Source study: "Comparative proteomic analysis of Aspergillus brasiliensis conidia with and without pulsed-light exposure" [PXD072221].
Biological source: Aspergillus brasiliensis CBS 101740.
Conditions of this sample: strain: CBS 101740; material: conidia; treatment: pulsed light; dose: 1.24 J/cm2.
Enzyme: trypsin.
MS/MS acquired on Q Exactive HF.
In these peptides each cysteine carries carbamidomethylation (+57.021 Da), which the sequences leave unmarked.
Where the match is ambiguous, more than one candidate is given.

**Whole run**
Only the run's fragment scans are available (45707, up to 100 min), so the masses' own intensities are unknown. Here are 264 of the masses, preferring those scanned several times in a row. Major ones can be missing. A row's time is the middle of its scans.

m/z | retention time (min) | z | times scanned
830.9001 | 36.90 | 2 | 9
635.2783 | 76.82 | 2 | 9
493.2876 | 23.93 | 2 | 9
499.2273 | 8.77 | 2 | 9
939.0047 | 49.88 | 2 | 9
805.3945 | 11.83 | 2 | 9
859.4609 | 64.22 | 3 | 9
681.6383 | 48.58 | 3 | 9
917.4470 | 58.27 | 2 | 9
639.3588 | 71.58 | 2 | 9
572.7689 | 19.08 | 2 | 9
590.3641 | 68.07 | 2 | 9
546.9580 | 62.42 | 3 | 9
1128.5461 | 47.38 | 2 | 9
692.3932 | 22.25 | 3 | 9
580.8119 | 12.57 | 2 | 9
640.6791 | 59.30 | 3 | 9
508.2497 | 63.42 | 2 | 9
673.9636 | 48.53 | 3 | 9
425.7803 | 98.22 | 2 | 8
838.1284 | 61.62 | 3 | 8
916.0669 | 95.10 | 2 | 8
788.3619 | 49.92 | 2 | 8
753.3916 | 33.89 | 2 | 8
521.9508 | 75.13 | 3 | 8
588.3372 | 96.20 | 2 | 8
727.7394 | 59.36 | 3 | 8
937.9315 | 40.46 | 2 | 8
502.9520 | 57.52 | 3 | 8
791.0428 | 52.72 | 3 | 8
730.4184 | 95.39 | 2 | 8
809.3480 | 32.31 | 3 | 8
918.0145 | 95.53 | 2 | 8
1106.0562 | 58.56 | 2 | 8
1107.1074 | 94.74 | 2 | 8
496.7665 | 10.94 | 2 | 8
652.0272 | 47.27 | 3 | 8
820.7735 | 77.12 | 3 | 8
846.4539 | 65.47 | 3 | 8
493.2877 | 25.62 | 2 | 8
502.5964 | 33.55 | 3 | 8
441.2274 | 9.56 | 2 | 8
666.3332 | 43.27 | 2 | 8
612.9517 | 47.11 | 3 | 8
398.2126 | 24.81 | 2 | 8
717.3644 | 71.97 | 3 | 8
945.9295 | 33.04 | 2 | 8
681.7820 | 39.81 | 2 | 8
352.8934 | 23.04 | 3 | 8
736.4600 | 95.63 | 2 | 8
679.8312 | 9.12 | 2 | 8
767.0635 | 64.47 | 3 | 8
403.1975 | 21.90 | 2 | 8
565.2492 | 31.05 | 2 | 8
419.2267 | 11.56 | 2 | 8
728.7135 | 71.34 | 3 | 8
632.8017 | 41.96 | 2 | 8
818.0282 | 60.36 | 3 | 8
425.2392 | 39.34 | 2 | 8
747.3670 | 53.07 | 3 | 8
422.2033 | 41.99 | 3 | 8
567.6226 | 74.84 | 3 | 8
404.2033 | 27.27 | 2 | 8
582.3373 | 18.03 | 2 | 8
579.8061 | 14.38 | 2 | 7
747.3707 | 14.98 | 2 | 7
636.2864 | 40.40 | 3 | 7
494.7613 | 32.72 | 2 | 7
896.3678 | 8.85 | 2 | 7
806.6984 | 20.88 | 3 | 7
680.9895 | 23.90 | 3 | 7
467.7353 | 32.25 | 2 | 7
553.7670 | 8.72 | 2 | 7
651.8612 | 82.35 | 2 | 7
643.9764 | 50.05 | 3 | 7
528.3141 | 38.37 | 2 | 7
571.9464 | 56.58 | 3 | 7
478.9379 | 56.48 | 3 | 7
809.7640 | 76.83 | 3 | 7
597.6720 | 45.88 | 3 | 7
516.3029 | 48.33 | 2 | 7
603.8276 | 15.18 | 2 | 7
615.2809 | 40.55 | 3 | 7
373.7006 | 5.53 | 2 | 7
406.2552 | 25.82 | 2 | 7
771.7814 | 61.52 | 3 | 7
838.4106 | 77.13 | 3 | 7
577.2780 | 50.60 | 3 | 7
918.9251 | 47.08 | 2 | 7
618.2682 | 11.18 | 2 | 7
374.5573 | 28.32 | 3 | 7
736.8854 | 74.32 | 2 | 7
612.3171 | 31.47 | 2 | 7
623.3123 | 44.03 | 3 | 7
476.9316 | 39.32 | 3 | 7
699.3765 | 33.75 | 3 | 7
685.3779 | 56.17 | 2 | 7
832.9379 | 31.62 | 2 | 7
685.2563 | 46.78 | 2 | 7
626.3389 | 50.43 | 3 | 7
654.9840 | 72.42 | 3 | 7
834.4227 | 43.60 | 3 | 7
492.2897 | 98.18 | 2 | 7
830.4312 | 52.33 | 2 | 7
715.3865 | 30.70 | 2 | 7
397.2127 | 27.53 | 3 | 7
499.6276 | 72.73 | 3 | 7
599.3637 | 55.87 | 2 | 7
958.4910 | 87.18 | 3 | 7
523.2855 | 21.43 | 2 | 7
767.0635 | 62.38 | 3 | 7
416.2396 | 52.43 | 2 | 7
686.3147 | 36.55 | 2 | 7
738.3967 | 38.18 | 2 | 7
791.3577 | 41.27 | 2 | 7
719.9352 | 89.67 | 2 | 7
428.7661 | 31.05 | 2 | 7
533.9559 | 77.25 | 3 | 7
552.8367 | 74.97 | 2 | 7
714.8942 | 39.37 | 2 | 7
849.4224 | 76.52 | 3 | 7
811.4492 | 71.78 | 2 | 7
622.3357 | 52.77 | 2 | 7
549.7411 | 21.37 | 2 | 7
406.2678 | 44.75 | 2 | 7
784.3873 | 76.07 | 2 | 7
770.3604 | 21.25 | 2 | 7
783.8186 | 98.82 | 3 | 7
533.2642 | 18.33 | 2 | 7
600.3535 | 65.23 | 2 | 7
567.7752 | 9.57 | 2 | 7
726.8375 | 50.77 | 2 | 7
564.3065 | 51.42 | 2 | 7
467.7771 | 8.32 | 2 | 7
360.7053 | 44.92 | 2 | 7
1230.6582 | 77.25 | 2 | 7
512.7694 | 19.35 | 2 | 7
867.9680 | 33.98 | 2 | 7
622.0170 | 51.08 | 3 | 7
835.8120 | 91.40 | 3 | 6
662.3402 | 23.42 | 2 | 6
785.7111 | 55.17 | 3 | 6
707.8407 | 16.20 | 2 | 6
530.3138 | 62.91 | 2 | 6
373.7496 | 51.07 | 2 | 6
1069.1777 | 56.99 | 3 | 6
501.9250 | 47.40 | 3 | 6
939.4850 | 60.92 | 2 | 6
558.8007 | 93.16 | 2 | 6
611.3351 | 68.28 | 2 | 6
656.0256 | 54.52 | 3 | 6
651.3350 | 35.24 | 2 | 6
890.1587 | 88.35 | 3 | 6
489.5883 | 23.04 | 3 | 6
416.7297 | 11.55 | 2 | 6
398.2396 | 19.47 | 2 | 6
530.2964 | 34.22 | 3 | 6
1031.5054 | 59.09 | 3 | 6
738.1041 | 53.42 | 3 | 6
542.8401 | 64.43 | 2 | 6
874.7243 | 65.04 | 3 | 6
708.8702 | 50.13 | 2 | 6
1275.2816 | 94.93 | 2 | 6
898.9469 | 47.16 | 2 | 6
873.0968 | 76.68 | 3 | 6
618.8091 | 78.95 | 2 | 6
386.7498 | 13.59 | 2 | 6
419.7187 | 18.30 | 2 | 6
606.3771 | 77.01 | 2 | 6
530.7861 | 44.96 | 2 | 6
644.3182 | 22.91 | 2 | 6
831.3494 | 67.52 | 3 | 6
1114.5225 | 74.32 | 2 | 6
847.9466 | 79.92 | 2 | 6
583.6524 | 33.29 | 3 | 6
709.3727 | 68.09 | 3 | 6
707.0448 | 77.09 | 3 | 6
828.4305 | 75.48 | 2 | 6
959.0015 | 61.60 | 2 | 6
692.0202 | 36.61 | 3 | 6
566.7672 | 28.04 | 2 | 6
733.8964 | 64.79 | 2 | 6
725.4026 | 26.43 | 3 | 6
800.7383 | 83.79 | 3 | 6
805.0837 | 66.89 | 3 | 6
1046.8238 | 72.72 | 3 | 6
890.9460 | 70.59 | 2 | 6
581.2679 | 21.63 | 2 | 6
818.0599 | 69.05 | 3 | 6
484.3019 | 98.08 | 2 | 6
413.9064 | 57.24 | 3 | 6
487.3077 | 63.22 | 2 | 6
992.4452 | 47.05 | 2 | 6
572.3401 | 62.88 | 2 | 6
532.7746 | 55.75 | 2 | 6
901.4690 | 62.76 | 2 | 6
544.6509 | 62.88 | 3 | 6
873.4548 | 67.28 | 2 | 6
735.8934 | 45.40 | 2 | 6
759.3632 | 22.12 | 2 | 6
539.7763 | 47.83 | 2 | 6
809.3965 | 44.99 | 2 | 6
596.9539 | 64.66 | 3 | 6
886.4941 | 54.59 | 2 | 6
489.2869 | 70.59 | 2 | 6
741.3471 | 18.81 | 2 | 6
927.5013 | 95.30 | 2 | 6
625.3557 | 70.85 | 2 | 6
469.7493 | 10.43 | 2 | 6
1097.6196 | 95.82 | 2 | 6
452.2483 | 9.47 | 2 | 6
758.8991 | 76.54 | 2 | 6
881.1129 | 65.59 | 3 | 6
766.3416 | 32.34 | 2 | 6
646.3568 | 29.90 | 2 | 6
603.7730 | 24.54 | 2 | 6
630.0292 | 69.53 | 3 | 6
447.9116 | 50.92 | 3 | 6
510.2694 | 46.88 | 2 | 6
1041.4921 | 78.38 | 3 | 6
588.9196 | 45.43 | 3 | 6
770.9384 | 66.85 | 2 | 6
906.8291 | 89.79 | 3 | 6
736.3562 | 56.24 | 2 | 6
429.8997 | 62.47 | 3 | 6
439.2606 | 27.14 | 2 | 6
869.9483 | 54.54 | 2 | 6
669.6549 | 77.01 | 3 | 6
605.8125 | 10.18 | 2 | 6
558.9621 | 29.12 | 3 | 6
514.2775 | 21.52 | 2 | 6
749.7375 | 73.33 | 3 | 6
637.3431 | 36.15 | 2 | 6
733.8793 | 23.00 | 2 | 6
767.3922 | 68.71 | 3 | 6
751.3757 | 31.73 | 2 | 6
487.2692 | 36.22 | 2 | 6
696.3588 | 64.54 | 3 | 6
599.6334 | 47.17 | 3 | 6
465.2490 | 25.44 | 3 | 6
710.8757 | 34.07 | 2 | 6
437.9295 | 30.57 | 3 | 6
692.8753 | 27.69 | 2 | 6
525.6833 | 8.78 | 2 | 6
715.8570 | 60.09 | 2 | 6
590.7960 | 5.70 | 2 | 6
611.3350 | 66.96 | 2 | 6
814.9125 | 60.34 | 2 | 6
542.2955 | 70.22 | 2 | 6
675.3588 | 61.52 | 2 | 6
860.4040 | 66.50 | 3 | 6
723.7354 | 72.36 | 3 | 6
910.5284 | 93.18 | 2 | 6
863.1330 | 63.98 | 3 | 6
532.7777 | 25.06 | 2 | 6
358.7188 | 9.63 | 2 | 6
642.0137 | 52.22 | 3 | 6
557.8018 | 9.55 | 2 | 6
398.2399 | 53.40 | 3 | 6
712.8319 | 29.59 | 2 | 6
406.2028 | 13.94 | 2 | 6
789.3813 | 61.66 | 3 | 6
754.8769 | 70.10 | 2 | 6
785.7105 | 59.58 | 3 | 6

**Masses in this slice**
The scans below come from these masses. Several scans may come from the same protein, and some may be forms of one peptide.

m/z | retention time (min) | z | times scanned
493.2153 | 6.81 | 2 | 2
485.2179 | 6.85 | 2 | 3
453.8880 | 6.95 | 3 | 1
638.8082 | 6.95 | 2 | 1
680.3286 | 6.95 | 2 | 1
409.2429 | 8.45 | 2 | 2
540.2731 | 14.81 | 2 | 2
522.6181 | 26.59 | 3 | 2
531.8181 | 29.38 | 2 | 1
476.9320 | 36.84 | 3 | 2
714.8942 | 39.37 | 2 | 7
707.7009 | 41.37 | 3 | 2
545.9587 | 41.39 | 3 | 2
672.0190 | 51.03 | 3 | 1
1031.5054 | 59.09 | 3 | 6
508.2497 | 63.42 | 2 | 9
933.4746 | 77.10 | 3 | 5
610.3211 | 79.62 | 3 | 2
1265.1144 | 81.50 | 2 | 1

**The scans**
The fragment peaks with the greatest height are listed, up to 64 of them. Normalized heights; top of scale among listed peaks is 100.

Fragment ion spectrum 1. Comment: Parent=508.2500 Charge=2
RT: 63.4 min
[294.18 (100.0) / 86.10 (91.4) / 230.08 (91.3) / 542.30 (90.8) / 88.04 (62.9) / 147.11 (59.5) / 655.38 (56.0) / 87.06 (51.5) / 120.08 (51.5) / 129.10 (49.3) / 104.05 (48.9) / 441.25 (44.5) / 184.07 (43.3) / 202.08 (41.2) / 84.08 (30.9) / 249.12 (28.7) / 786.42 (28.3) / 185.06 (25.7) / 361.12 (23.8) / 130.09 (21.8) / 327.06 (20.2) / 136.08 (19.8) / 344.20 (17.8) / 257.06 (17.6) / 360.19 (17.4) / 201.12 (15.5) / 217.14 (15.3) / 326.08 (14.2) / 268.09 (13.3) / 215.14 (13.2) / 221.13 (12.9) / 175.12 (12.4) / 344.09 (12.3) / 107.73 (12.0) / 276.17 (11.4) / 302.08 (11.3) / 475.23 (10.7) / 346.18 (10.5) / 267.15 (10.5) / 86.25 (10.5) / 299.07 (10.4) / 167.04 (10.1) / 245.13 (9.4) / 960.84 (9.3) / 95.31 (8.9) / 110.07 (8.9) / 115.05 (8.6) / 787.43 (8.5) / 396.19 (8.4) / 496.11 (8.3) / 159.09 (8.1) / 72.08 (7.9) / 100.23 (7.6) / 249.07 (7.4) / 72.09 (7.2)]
Peak assignments: 147.11 (y1), 294.18 (y2), 441.25 (y3), 542.30 (y4), 655.38 (y5), 786.42 (y6), 230.08 (b2), 361.12 (b3), 129.10 (y1-H2O), 130.09 (y1-NH3), 276.17 (y2-H2O), 344.09 (b3-NH3), 87.06 (a1), 202.08 (a2), 215.14 (IT internal), 217.14 (MI-CO internal), 221.13 (TF-CO internal), 245.13 (MI internal), 249.12 (TF internal), 346.18 (MIT internal), 84.08 (immonium K-NH3), 86.10 (immonium L/I), 88.04 (immonium D), 104.05 (immonium M), 120.08 (immonium F)
Leading candidate: NDMITFFK [secure, 99%]

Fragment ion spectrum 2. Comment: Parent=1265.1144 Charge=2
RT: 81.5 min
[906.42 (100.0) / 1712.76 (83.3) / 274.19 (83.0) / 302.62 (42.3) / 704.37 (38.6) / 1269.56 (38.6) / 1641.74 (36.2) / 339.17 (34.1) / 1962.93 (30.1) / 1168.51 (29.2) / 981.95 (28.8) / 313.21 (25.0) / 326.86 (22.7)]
Peak assignments: 274.19 (y2), 906.42 (y8), 1168.51 (y10), 1269.56 (y11), 1641.74 (y13), 1712.76 (y14), 1962.93 (y16), 981.95 (y16^2), 704.37 (b6), 339.17 (b3-H2O)
Leading candidate: EVQPIHLAWWTFDAPEGYDVR [probable, 90%]

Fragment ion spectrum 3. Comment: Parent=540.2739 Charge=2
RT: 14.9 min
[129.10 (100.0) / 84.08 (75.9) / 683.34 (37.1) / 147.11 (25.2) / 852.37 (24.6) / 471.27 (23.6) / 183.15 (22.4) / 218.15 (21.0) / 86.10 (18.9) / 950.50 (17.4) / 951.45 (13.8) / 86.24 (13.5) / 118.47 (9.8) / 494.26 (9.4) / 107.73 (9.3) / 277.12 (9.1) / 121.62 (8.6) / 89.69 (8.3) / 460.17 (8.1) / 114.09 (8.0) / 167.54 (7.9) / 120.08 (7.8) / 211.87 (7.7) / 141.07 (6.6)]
Peak assignments: 147.11 (y1), 218.15 (y2), 494.26 (y4), 852.37 (y8), 951.45 (y9), 129.10 (y1-H2O), 84.08 (immonium K-NH3), 120.08 (immonium F)
Leading candidate: KVDAGDFEAK [secure, 99%]

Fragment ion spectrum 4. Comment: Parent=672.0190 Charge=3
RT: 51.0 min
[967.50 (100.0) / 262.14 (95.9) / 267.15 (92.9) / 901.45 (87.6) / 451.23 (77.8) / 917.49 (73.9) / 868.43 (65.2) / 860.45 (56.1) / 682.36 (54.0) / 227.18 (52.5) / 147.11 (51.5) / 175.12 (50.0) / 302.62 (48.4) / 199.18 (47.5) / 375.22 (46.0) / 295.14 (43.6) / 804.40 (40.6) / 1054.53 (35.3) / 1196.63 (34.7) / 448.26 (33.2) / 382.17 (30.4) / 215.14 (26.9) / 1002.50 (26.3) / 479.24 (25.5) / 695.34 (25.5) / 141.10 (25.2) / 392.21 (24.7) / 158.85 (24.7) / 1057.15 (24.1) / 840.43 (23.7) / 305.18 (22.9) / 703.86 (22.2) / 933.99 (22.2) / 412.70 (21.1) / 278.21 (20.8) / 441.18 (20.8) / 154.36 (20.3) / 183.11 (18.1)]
Peak assignments: 147.11 (y1), 305.18 (y3), 392.21 (y4), 479.24 (y5), 917.49 (y9), 1054.53 (y10), 703.86 (y13^2), 860.45 (y16^2), 933.99 (y17^2), 295.14 (b2), 382.17 (b3), 695.34 (y13-NH3^2), 267.15 (a2)
Leading candidate: FFSLIQSHHPDLLSSGTK [secure, 99%]

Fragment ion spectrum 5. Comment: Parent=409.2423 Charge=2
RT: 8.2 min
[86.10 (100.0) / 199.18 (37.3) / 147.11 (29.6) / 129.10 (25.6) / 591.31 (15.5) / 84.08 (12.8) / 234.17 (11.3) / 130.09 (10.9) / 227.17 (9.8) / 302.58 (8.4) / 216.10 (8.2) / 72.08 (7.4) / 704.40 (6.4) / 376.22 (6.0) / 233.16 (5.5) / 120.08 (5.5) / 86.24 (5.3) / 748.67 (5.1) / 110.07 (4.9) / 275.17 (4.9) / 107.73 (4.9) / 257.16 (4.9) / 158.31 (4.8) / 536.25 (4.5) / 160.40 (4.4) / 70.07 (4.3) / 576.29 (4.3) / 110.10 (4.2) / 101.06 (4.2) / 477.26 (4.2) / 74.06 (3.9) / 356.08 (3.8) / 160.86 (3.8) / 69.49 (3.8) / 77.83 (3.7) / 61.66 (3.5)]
Peak assignments: 147.11 (y1), 275.17 (y2), 376.22 (y3), 477.26 (y4), 591.31 (y5), 227.17 (b2), 129.10 (y1-H2O), 130.09 (y1-NH3), 257.16 (y2-H2O), 199.18 (a2), 216.10 (NT internal), 74.06 (immonium T), 84.08 (immonium K-NH3), 86.10 (immonium L/I)
Leading candidate: LLNTTQK [secure, 99%]

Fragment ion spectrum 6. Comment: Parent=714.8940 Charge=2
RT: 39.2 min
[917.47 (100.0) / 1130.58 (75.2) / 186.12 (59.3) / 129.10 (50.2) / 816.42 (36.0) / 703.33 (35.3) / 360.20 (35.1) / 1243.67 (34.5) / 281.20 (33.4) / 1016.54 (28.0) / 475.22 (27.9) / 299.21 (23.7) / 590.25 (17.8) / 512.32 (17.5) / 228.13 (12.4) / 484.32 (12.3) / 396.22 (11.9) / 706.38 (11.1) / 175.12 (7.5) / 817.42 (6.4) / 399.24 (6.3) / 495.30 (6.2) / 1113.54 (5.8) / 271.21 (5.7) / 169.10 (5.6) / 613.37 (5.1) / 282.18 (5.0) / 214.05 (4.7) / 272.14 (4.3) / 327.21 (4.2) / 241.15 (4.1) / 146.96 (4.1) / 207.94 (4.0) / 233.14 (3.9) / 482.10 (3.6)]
Peak assignments: 175.12 (y1), 360.20 (y4), 475.22 (y5), 590.25 (y6), 703.33 (y7), 816.42 (y8), 917.47 (y9), 1016.54 (y10), 1130.58 (y11), 1243.67 (y12), 186.12 (b2), 299.21 (b3), 512.32 (b5), 613.37 (b6), 272.14 (y3-NH3), 1113.54 (y11-NH3), 169.10 (b2-NH3), 281.20 (b3-H2O), 282.18 (b3-NH3), 396.22 (b4-NH3), 495.30 (b5-NH3), 271.21 (a3), 484.32 (a5), 706.38 (precursor-NH3^2), 228.13 (IN internal)
Leading candidate: GKINVTILDDAGGR [secure, 99%]

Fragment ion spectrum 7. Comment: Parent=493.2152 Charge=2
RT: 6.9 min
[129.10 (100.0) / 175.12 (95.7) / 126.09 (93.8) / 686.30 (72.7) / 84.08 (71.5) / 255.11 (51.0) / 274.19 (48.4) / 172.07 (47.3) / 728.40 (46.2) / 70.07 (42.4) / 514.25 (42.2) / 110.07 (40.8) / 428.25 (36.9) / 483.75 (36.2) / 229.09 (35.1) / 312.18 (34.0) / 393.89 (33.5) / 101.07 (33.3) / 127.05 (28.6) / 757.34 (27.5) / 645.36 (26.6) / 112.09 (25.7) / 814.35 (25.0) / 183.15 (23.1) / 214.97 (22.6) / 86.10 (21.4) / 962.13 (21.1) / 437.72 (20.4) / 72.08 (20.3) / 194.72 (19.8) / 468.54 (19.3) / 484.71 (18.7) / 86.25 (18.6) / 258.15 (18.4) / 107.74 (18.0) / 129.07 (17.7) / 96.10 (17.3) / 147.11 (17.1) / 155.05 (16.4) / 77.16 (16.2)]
Peak assignments: 175.12 (y1), 312.18 (y2), 514.25 (y3), 686.30 (y5), 757.34 (y6), 814.35 (y7), 172.07 (b2), 229.09 (b3), 155.05 (b2-NH3), 484.71 (precursor-NH3^2), 110.07 (immonium H), 112.09 (immonium R-NH3)
Leading candidate: GNGAGDW[+15.9949]HR [favoured, 75%]; or anything else [outside chance, 25%]

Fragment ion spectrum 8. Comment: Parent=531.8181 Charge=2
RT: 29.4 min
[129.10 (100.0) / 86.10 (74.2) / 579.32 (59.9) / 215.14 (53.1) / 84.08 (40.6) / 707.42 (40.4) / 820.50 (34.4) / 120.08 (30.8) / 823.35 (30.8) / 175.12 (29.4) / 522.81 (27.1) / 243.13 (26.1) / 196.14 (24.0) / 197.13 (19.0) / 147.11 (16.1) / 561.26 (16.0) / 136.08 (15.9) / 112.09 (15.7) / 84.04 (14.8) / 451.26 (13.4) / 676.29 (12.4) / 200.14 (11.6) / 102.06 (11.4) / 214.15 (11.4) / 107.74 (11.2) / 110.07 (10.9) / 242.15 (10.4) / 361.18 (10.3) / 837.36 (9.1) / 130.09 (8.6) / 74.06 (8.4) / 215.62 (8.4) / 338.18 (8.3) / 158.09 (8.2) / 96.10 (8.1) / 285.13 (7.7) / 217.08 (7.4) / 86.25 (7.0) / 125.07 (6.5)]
Peak assignments: 175.12 (y1), 338.18 (y2), 451.26 (y3), 579.32 (y4), 707.42 (y5), 820.50 (y6), 243.13 (b2), 158.09 (y1-NH3), 102.06 (a1), 215.14 (a2), 522.81 (precursor-H2O^2), 214.15 (QI-CO internal), 242.15 (QI internal), 84.04 (immonium E-H2O), 84.08 (immonium K-NH3), 86.10 (immonium L/I), 112.09 (immonium R-NH3), 136.08 (immonium Y)
Leading candidate: ELLKQIYR [secure, 99%]

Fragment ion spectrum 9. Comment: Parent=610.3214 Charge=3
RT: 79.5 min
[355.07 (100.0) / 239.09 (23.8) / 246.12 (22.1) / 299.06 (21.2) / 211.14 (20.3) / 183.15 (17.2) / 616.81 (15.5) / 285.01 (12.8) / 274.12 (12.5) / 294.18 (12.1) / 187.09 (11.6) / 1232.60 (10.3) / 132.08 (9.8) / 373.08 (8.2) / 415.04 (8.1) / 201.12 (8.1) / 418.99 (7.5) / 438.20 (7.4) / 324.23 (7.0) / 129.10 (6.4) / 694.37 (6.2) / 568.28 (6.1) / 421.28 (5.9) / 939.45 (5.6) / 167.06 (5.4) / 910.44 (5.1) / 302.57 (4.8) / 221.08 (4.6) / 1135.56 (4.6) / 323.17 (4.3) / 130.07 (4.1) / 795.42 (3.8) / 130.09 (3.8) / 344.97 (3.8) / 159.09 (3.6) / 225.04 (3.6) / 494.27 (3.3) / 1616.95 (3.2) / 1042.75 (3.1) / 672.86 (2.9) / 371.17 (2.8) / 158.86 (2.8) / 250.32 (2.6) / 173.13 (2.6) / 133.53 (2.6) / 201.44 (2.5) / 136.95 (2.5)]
Peak assignments: 294.18 (y2), 494.27 (y4), 694.37 (y6), 795.42 (y7), 910.44 (y8), 1135.56 (y10), 568.28 (y10^2), 1232.60 (y11), 616.81 (y11^2), 274.12 (b2), 371.17 (b3), 129.10 (y1-H2O), 130.09 (y1-NH3), 246.12 (a2), 323.17 (PPQ internal), 324.23 (PIL internal), 421.28 (PILP internal), 438.20 (PPQD internal), 159.09 (immonium W)
Leading candidate: SWPILPPQDTSLAEFK [secure, 99%]

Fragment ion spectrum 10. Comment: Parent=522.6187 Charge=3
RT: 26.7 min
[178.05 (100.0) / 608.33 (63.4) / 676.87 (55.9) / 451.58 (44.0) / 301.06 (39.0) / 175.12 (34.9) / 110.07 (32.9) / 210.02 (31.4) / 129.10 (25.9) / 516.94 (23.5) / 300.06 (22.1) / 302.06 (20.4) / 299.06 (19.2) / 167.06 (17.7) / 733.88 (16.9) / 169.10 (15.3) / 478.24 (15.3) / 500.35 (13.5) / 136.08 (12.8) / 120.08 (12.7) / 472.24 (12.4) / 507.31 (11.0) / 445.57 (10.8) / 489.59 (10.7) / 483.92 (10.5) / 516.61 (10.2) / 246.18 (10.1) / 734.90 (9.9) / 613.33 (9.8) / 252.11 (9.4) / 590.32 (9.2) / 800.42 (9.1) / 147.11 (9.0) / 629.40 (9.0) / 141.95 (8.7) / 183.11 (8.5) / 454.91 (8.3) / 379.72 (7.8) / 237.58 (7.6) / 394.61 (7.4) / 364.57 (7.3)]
Peak assignments: 175.12 (y1), 500.35 (y4), 629.40 (y5), 507.31 (y8^2), 608.33 (y10^2), 676.87 (y11^2), 451.58 (y11^3), 733.88 (y12^2), 489.59 (y12^3), 516.61 (precursor-H2O^3), 516.94 (precursor-NH3^3), 110.07 (immonium H)
Leading candidate: VNHSDREVELVLR [secure, 99%]

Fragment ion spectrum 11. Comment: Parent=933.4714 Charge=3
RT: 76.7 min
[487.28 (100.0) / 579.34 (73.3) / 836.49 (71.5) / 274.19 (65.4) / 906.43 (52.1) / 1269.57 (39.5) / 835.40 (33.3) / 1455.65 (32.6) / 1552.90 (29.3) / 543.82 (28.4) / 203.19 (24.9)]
Relative to scan 2, the neutral mass is about 269.18 Da heavier. Shared peaks include scan 2's y2, y8 and y11.
Peak assignments: 274.19 (y2), 835.40 (y7), 906.43 (y8), 1269.57 (y11), 1455.65 (y12), 836.49 (b7), 487.28 (b8^2), 543.82 (b9^2), 579.34 (b10^2)
Leading candidate: IREVQPIHLAWWTFDAPEGYDVR [probable, 90%]

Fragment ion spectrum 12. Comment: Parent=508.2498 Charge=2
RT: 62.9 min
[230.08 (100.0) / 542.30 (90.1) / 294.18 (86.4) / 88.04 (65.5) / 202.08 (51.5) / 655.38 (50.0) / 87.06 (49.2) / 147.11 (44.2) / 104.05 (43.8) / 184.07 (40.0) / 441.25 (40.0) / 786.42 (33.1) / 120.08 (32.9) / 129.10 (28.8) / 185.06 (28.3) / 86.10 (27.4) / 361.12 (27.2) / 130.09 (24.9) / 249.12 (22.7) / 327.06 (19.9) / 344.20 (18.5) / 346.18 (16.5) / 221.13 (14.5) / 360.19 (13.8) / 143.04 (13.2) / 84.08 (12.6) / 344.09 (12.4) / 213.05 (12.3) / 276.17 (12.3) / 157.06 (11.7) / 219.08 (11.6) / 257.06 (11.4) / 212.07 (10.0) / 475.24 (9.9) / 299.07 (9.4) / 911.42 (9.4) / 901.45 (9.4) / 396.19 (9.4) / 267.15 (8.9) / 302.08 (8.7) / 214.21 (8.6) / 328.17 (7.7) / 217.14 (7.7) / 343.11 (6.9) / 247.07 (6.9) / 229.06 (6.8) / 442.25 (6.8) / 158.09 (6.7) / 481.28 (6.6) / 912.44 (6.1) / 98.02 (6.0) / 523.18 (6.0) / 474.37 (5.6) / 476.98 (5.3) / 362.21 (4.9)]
The same precursor as scan 1. The peaks in common include scan 1's b2, b3, y1, y2, y3, y4, y5 and y6.
Peak assignments: 147.11 (y1), 294.18 (y2), 441.25 (y3), 542.30 (y4), 655.38 (y5), 786.42 (y6), 901.45 (y7), 230.08 (b2), 361.12 (b3), 129.10 (y1-H2O), 130.09 (y1-NH3), 276.17 (y2-H2O), 212.07 (b2-H2O), 213.05 (b2-NH3), 343.11 (b3-H2O), 344.09 (b3-NH3), 87.06 (a1), 202.08 (a2), 219.08 (DM-CO internal), 221.13 (TF-CO internal), 247.07 (DM internal), 249.12 (TF internal), 328.17 (MIT-H2O internal), 344.20 (ITF-H2O internal), 346.18 (MIT internal), 362.21 (ITF internal), 396.19 (TFF internal), 84.08 (immonium K-NH3), 86.10 (immonium L/I), 88.04 (immonium D), 104.05 (immonium M), 120.08 (immonium F)
Leading candidate: NDMITFFK [secure, 99%]

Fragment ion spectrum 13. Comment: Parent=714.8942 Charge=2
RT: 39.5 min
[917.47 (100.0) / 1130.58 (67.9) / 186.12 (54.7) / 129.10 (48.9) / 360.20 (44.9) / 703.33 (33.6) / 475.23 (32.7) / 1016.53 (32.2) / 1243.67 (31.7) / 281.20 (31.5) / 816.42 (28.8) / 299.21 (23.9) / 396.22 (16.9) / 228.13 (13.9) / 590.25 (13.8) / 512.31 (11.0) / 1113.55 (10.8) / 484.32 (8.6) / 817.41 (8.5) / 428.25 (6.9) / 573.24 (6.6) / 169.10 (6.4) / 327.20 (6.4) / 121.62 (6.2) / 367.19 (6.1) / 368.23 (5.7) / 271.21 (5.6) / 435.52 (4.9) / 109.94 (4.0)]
Same precursor as scan 6 and at about the same time. Recurring here: that scan's y5, y6, y7, y8, y9, y10, y11 and y12.
Peak assignments: 360.20 (y4), 475.23 (y5), 590.25 (y6), 703.33 (y7), 816.42 (y8), 917.47 (y9), 1016.53 (y10), 1130.58 (y11), 1243.67 (y12), 186.12 (b2), 299.21 (b3), 512.31 (b5), 1113.55 (y11-NH3), 169.10 (b2-NH3), 281.20 (b3-H2O), 396.22 (b4-NH3), 271.21 (a3), 484.32 (a5), 228.13 (IN internal), 327.20 (INV internal), 428.25 (INVT internal)
Leading candidate: GKINVTILDDAGGR [secure, 99%]

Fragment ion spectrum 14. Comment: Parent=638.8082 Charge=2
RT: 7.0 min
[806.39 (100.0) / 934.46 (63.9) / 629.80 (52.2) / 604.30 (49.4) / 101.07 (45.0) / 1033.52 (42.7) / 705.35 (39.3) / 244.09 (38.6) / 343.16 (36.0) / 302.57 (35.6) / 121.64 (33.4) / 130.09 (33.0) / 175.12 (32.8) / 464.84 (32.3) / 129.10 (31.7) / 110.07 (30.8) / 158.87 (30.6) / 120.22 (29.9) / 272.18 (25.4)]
Peak assignments: 175.12 (y1), 604.30 (y5), 705.35 (y6), 806.39 (y7), 934.46 (y8), 1033.52 (y9), 244.09 (b2), 343.16 (b3), 101.07 (a1), 629.80 (precursor-H2O^2)
Leading candidate: QDVQTTTQAER [secure, 99%]

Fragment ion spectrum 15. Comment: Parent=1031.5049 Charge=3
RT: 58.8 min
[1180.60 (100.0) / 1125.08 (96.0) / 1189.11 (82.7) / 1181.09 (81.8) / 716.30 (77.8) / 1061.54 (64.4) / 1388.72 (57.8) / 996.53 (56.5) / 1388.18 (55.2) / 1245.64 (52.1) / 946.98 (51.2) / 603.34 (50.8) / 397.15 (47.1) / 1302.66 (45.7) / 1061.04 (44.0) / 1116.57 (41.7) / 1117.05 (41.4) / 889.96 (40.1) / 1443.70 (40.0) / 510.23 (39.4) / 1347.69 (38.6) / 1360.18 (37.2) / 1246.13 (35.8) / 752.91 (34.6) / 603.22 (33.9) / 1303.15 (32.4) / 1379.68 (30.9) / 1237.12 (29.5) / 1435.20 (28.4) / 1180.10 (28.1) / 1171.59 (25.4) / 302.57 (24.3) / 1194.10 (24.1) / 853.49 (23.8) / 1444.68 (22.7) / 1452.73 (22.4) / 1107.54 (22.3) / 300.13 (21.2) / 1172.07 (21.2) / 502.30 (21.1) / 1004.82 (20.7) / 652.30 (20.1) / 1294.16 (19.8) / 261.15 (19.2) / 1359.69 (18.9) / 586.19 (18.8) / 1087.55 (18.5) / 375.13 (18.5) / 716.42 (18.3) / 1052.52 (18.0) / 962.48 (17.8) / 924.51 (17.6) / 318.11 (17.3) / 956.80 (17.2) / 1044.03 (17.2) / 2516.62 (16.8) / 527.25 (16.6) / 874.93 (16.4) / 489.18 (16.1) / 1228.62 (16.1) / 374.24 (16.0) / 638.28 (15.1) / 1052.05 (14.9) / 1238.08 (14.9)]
Peak assignments: 261.15 (y2), 374.24 (y3), 502.30 (y4), 603.34 (y5), 716.42 (y6), 853.49 (y7), 1347.69 (y11), 889.96 (y14^2), 946.98 (y15^2), 996.53 (y16^2), 1061.04 (y17^2), 1125.08 (y18^2), 1189.11 (y19^2), 1245.64 (y20^2), 1302.66 (y21^2), 1359.69 (y22^2), 1388.18 (y23^2), 318.11 (b2), 375.13 (b3), 489.18 (b4), 603.22 (b5), 716.30 (b6), 1052.05 (y17-H2O^2), 1052.52 (y17-NH3^2), 1116.57 (y18-NH3^2), 1180.10 (y19-H2O^2), 1180.60 (y19-NH3^2), 1237.12 (y20-NH3^2), 1294.16 (y21-NH3^2), 1379.68 (y23-NH3^2), 1443.70 (y24-NH3^2), 586.19 (b5-NH3), 652.30 (b6-CH4SO), 300.13 (QGN internal), 1061.54 (y17^2 iso1), 1360.18 (y22^2 iso1)
Leading candidate: [+42.0106]-M[+15.9949]QGNNLQQEVNFQRPYYAHLTQLNK [secure, 99%]

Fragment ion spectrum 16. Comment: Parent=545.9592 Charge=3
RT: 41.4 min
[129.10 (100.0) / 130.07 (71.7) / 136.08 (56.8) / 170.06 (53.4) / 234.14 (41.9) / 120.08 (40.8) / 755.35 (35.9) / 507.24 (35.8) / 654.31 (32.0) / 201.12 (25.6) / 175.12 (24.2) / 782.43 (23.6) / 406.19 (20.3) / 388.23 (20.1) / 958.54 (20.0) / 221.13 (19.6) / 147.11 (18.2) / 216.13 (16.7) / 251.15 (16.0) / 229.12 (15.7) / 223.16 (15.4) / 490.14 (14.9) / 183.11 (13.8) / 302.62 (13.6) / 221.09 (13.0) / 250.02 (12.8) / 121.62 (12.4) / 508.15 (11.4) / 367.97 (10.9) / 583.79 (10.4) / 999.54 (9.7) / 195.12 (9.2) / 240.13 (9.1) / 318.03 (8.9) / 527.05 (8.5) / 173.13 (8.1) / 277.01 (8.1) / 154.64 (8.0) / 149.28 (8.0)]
Peak assignments: 147.11 (y1), 234.14 (y2), 406.19 (y4), 507.24 (y5), 654.31 (y6), 755.35 (y7), 229.12 (b2), 782.43 (b7), 129.10 (y1-H2O), 216.13 (y2-H2O), 201.12 (a2), 120.08 (immonium F)
Leading candidate: IDIKPTNVTFTGDSK [secure, 99%]

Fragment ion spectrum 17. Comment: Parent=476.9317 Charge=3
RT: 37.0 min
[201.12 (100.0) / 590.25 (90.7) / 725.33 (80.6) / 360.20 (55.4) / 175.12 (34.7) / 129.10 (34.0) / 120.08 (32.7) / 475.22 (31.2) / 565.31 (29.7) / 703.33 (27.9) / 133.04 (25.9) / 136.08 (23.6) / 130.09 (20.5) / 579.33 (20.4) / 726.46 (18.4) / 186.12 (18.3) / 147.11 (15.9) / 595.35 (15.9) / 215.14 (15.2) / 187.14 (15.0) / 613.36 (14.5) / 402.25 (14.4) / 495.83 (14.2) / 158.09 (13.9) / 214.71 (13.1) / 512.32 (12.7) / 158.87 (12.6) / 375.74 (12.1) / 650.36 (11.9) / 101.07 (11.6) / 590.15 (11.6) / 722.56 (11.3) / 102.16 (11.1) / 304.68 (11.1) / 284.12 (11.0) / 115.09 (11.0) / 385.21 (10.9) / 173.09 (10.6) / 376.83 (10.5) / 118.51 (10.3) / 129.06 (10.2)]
Same neutral mass as scan 6, at another charge, but 2 min earlier. The peaks in common include that scan's b2, b5, b6, y1, y4, y5, y6 and y7.
Peak assignments: 175.12 (y1), 360.20 (y4), 475.22 (y5), 590.25 (y6), 703.33 (y7), 186.12 (b2), 512.32 (b5), 613.36 (b6), 726.46 (b7), 158.09 (y1-NH3), 595.35 (b6-H2O)
Leading candidate: GKINVTILDDAGGR [secure, 99%]

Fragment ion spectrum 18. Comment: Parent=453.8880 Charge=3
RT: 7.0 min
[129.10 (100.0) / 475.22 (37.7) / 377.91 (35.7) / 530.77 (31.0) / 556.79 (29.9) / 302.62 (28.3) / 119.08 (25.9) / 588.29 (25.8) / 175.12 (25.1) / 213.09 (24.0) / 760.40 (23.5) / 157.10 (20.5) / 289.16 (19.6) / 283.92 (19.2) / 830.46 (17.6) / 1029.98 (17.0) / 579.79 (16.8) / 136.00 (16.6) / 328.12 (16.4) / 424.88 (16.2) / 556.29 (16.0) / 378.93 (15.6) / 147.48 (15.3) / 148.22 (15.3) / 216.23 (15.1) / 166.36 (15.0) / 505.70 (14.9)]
Peak assignments: 175.12 (y1), 289.16 (y2), 475.22 (y4), 830.46 (y7), 530.77 (y9^2), 588.29 (y10^2), 424.88 (y11^3), 157.10 (a2)
Leading candidate: SPDTELNKGENR [secure, 99%]

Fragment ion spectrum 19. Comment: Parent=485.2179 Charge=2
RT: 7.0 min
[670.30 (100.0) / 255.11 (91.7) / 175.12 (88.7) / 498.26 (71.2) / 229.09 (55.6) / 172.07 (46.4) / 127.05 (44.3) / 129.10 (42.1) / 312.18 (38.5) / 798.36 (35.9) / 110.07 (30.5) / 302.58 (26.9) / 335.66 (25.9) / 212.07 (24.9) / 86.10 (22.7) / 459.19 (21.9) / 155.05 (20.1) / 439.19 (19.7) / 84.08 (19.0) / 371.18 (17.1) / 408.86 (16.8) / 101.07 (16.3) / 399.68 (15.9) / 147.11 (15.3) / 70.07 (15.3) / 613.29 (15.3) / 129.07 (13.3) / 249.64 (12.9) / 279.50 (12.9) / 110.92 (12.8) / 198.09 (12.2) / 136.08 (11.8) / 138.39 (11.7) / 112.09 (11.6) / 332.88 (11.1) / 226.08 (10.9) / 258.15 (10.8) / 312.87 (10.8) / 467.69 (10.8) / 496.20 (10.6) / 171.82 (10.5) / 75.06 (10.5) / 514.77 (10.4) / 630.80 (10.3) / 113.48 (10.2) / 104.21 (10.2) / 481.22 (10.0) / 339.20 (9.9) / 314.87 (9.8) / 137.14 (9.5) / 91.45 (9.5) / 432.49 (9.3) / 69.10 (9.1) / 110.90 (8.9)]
Peak assignments: 175.12 (y1), 312.18 (y2), 498.26 (y3), 613.29 (y4), 670.30 (y5), 335.66 (y5^2), 371.18 (y6^2), 798.36 (y7), 399.68 (y7^2), 172.07 (b2), 229.09 (b3), 155.05 (b2-NH3), 212.07 (b3-NH3), 101.07 (GA-CO internal), 129.07 (GA internal), 110.07 (immonium H), 112.09 (immonium R-NH3)
Leading candidate: GNGAGDWHR [secure, 99%]

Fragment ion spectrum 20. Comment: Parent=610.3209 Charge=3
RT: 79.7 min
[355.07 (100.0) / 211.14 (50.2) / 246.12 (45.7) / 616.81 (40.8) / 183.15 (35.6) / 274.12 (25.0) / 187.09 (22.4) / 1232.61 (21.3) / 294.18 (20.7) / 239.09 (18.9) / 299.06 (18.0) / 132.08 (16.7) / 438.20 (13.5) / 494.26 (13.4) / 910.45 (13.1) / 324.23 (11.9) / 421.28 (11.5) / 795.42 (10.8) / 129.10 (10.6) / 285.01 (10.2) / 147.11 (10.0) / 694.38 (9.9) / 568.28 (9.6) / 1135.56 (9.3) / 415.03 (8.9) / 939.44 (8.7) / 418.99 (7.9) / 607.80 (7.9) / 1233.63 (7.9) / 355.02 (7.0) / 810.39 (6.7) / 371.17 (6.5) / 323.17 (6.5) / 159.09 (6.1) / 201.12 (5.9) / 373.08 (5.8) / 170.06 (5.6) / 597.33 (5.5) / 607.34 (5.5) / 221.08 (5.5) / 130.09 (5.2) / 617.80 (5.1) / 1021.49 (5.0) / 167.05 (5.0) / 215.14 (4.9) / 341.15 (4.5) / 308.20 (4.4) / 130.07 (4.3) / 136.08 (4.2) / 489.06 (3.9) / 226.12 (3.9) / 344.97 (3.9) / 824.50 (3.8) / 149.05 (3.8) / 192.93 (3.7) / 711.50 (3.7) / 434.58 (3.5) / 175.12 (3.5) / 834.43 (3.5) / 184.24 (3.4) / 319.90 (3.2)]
The same precursor as scan 9 and at about the same time. The peaks in common include scan 9's y2, y4, y6, y7, y8, y10^2, y11 and y11^2.
Peak assignments: 147.11 (y1), 294.18 (y2), 494.26 (y4), 607.34 (y5), 694.38 (y6), 795.42 (y7), 910.45 (y8), 568.28 (y10^2), 1232.61 (y11), 616.81 (y11^2), 274.12 (b2), 371.17 (b3), 597.33 (b5), 129.10 (y1-H2O), 130.09 (y1-NH3), 1021.49 (y9-NH3), 607.80 (y11-H2O^2), 246.12 (a2), 308.20 (LPP internal), 323.17 (PPQ internal), 324.23 (PIL internal), 341.15 (PQD internal), 421.28 (PILP internal), 438.20 (PPQD internal), 159.09 (immonium W)
Leading candidate: SWPILPPQDTSLAEFK [secure, 98%]

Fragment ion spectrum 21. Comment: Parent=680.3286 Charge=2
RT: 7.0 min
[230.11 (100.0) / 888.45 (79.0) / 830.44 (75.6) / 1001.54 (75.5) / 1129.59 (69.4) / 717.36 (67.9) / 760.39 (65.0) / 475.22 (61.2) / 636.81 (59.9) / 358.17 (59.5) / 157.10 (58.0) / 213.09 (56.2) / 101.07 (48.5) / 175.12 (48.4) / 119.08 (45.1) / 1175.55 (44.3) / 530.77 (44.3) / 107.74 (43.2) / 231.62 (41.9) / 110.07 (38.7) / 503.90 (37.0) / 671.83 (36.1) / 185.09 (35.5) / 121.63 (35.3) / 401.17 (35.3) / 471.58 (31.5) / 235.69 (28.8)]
The same neutral mass as scan 18, in a different charge state and at about the same time. Shared peaks include that scan's y1, y4, y7 and y9^2.
Peak assignments: 175.12 (y1), 475.22 (y4), 717.36 (y6), 830.44 (y7), 530.77 (y9^2), 1175.55 (y10), 636.81 (y11^2), 185.09 (b2), 401.17 (b4), 157.10 (a2)
Leading candidate: SPDTELNKGENR [secure, 99%]
Another precursor seems to contribute: TQQLQEAEKQR/2 at m/z 679.85, with 230.11 (b2), 358.17 (b3), 760.39 (y6), 888.45 (y7), 1001.54 (y8), 1129.59 (y9)

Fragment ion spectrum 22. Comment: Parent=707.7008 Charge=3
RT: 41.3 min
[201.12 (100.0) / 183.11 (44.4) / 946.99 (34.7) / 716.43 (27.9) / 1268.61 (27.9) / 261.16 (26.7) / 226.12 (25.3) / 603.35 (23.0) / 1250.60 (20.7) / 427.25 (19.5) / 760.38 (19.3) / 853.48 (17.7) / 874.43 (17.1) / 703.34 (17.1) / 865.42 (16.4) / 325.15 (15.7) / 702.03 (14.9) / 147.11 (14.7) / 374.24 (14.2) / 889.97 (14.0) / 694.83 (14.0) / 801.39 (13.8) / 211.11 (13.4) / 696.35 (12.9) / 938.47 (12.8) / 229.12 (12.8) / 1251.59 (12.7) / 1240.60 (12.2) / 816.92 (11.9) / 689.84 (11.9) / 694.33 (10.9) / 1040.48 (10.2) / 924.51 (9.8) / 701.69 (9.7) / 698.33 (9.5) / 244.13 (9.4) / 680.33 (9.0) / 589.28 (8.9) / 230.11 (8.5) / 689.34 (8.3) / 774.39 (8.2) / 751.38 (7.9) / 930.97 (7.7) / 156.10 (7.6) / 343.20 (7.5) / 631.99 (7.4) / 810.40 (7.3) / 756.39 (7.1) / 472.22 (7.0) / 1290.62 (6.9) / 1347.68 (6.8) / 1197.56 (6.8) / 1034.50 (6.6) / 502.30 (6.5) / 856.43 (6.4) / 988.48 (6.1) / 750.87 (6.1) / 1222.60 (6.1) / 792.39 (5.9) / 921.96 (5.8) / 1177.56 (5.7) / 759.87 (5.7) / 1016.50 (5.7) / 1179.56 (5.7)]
Against scan 15, this peptide measures about 971.41 Da lighter. The peaks in common include that scan's y3, y4, y5, y6, y7, y11, y14^2 and y15^2.
Peak assignments: 147.11 (y1), 261.16 (y2), 374.24 (y3), 502.30 (y4), 603.35 (y5), 716.43 (y6), 853.48 (y7), 427.25 (y7^2), 924.51 (y8), 1347.68 (y11), 889.97 (y14^2), 946.99 (y15^2), 229.12 (b2), 774.39 (b6), 1034.50 (b8), 1197.56 (b9), 1268.61 (b10), 703.34 (b11^2), 759.87 (b12^2), 810.40 (b13^2), 874.43 (b14^2), 930.97 (b15^2), 244.13 (y2-NH3), 938.47 (y15-NH3^2), 211.11 (b2-H2O), 325.15 (b3-H2O), 472.22 (b4-H2O), 756.39 (b6-H2O), 1016.50 (b8-H2O), 1179.56 (b9-H2O), 1250.60 (b10-H2O), 1251.59 (b10-NH3), 694.33 (b11-H2O^2), 694.83 (b11-NH3^2), 750.87 (b12-H2O^2), 751.38 (b12-NH3^2), 801.39 (b13-H2O^2), 865.42 (b14-H2O^2), 921.96 (b15-H2O^2), 201.12 (a2), 1240.60 (a10), 701.69 (precursor-H2O^3), 702.03 (precursor-NH3^3), 230.11 (TQ internal), 343.20 (LTQ internal)
Leading candidate: EVNFQRPYYAHLTQLNK [secure, 99%]

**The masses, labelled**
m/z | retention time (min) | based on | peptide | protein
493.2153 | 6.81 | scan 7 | GNGAGDW[+15.9949]HR (uncertain) | Uncharacterized protein (A0A1L9UH85), if the peptide is right
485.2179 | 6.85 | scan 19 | GNGAGDWHR | Uncharacterized protein (A0A1L9UH85)
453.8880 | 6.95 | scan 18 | SPDTELNKGENR | Translation initiation factor IF2/IF5 domain-containing protein (A0A1L9UV84)
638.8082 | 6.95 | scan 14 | QDVQTTTQAER | Uncharacterized protein (A0A1L9UL20)
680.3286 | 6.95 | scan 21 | SPDTELNKGENR | Translation initiation factor IF2/IF5 domain-containing protein (A0A1L9UV84)
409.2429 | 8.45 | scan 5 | LLNTTQK | CS domain-containing protein (A0A1L9V0C6)
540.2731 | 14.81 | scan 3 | KVDAGDFEAK | Translation initiation factor IF2/IF5 domain-containing protein (A0A1L9UV84)
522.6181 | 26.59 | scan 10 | VNHSDREVELVLR | CS domain-containing protein (A0A1L9V0C6)
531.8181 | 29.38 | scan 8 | ELLKQIYR | Uncharacterized protein (A0A1L9UH85)
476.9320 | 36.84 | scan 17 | GKINVTILDDAGGR | Uncharacterized protein (A0A1L9UH85)
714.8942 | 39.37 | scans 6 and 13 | GKINVTILDDAGGR | Uncharacterized protein (A0A1L9UH85)
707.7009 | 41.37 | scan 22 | EVNFQRPYYAHLTQLNK | Uncharacterized protein (A0A1L9UH85)
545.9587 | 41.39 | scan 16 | IDIKPTNVTFTGDSK | CS domain-containing protein (A0A1L9V0C6)
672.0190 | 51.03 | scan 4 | FFSLIQSHHPDLLSSGTK | Translation initiation factor IF2/IF5 domain-containing protein (A0A1L9UV84)
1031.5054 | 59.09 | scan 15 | [+42.0106]-M[+15.9949]QGNNLQQEVNFQRPYYAHLTQLNK | Uncharacterized protein (A0A1L9UH85)
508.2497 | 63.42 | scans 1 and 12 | NDMITFFK | Uncharacterized protein (A0A1L9UH85)
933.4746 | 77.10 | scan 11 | IREVQPIHLAWWTFDAPEGYDVR | Uncharacterized protein (A0A1L9UH85)
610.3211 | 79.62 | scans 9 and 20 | SWPILPPQDTSLAEFK | Uncharacterized protein (A0A1L9UH85)
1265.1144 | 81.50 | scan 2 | EVQPIHLAWWTFDAPEGYDVR | Uncharacterized protein (A0A1L9UH85)

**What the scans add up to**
- Scans 1, 2, 6, 8, 9, 11, 12, 13, 15, 17, 19, 20 and 22: 9 peptides of Uncharacterized protein (ASPBRDRAFT_179032, A0A1L9UH85). These scans cover residues 1-34, 43-50, 63-93 and 110-139 of its 141 residues. Scan 7 may belong here too.
- Scans 3, 4, 18 and 21: 3 peptides of Translation initiation factor IF2/IF5 domain-containing protein (ASPBRDRAFT_191860, A0A1L9UV84). These scans cover residues 76-85, 135-152 and 238-249 of its 282 residues.
- Scans 5, 10 and 16: 3 peptides of CS domain-containing protein (ASPBRDRAFT_231888, A0A1L9V0C6). These scans cover residues 43-57, 79-91 and 103-109 of its 148 residues.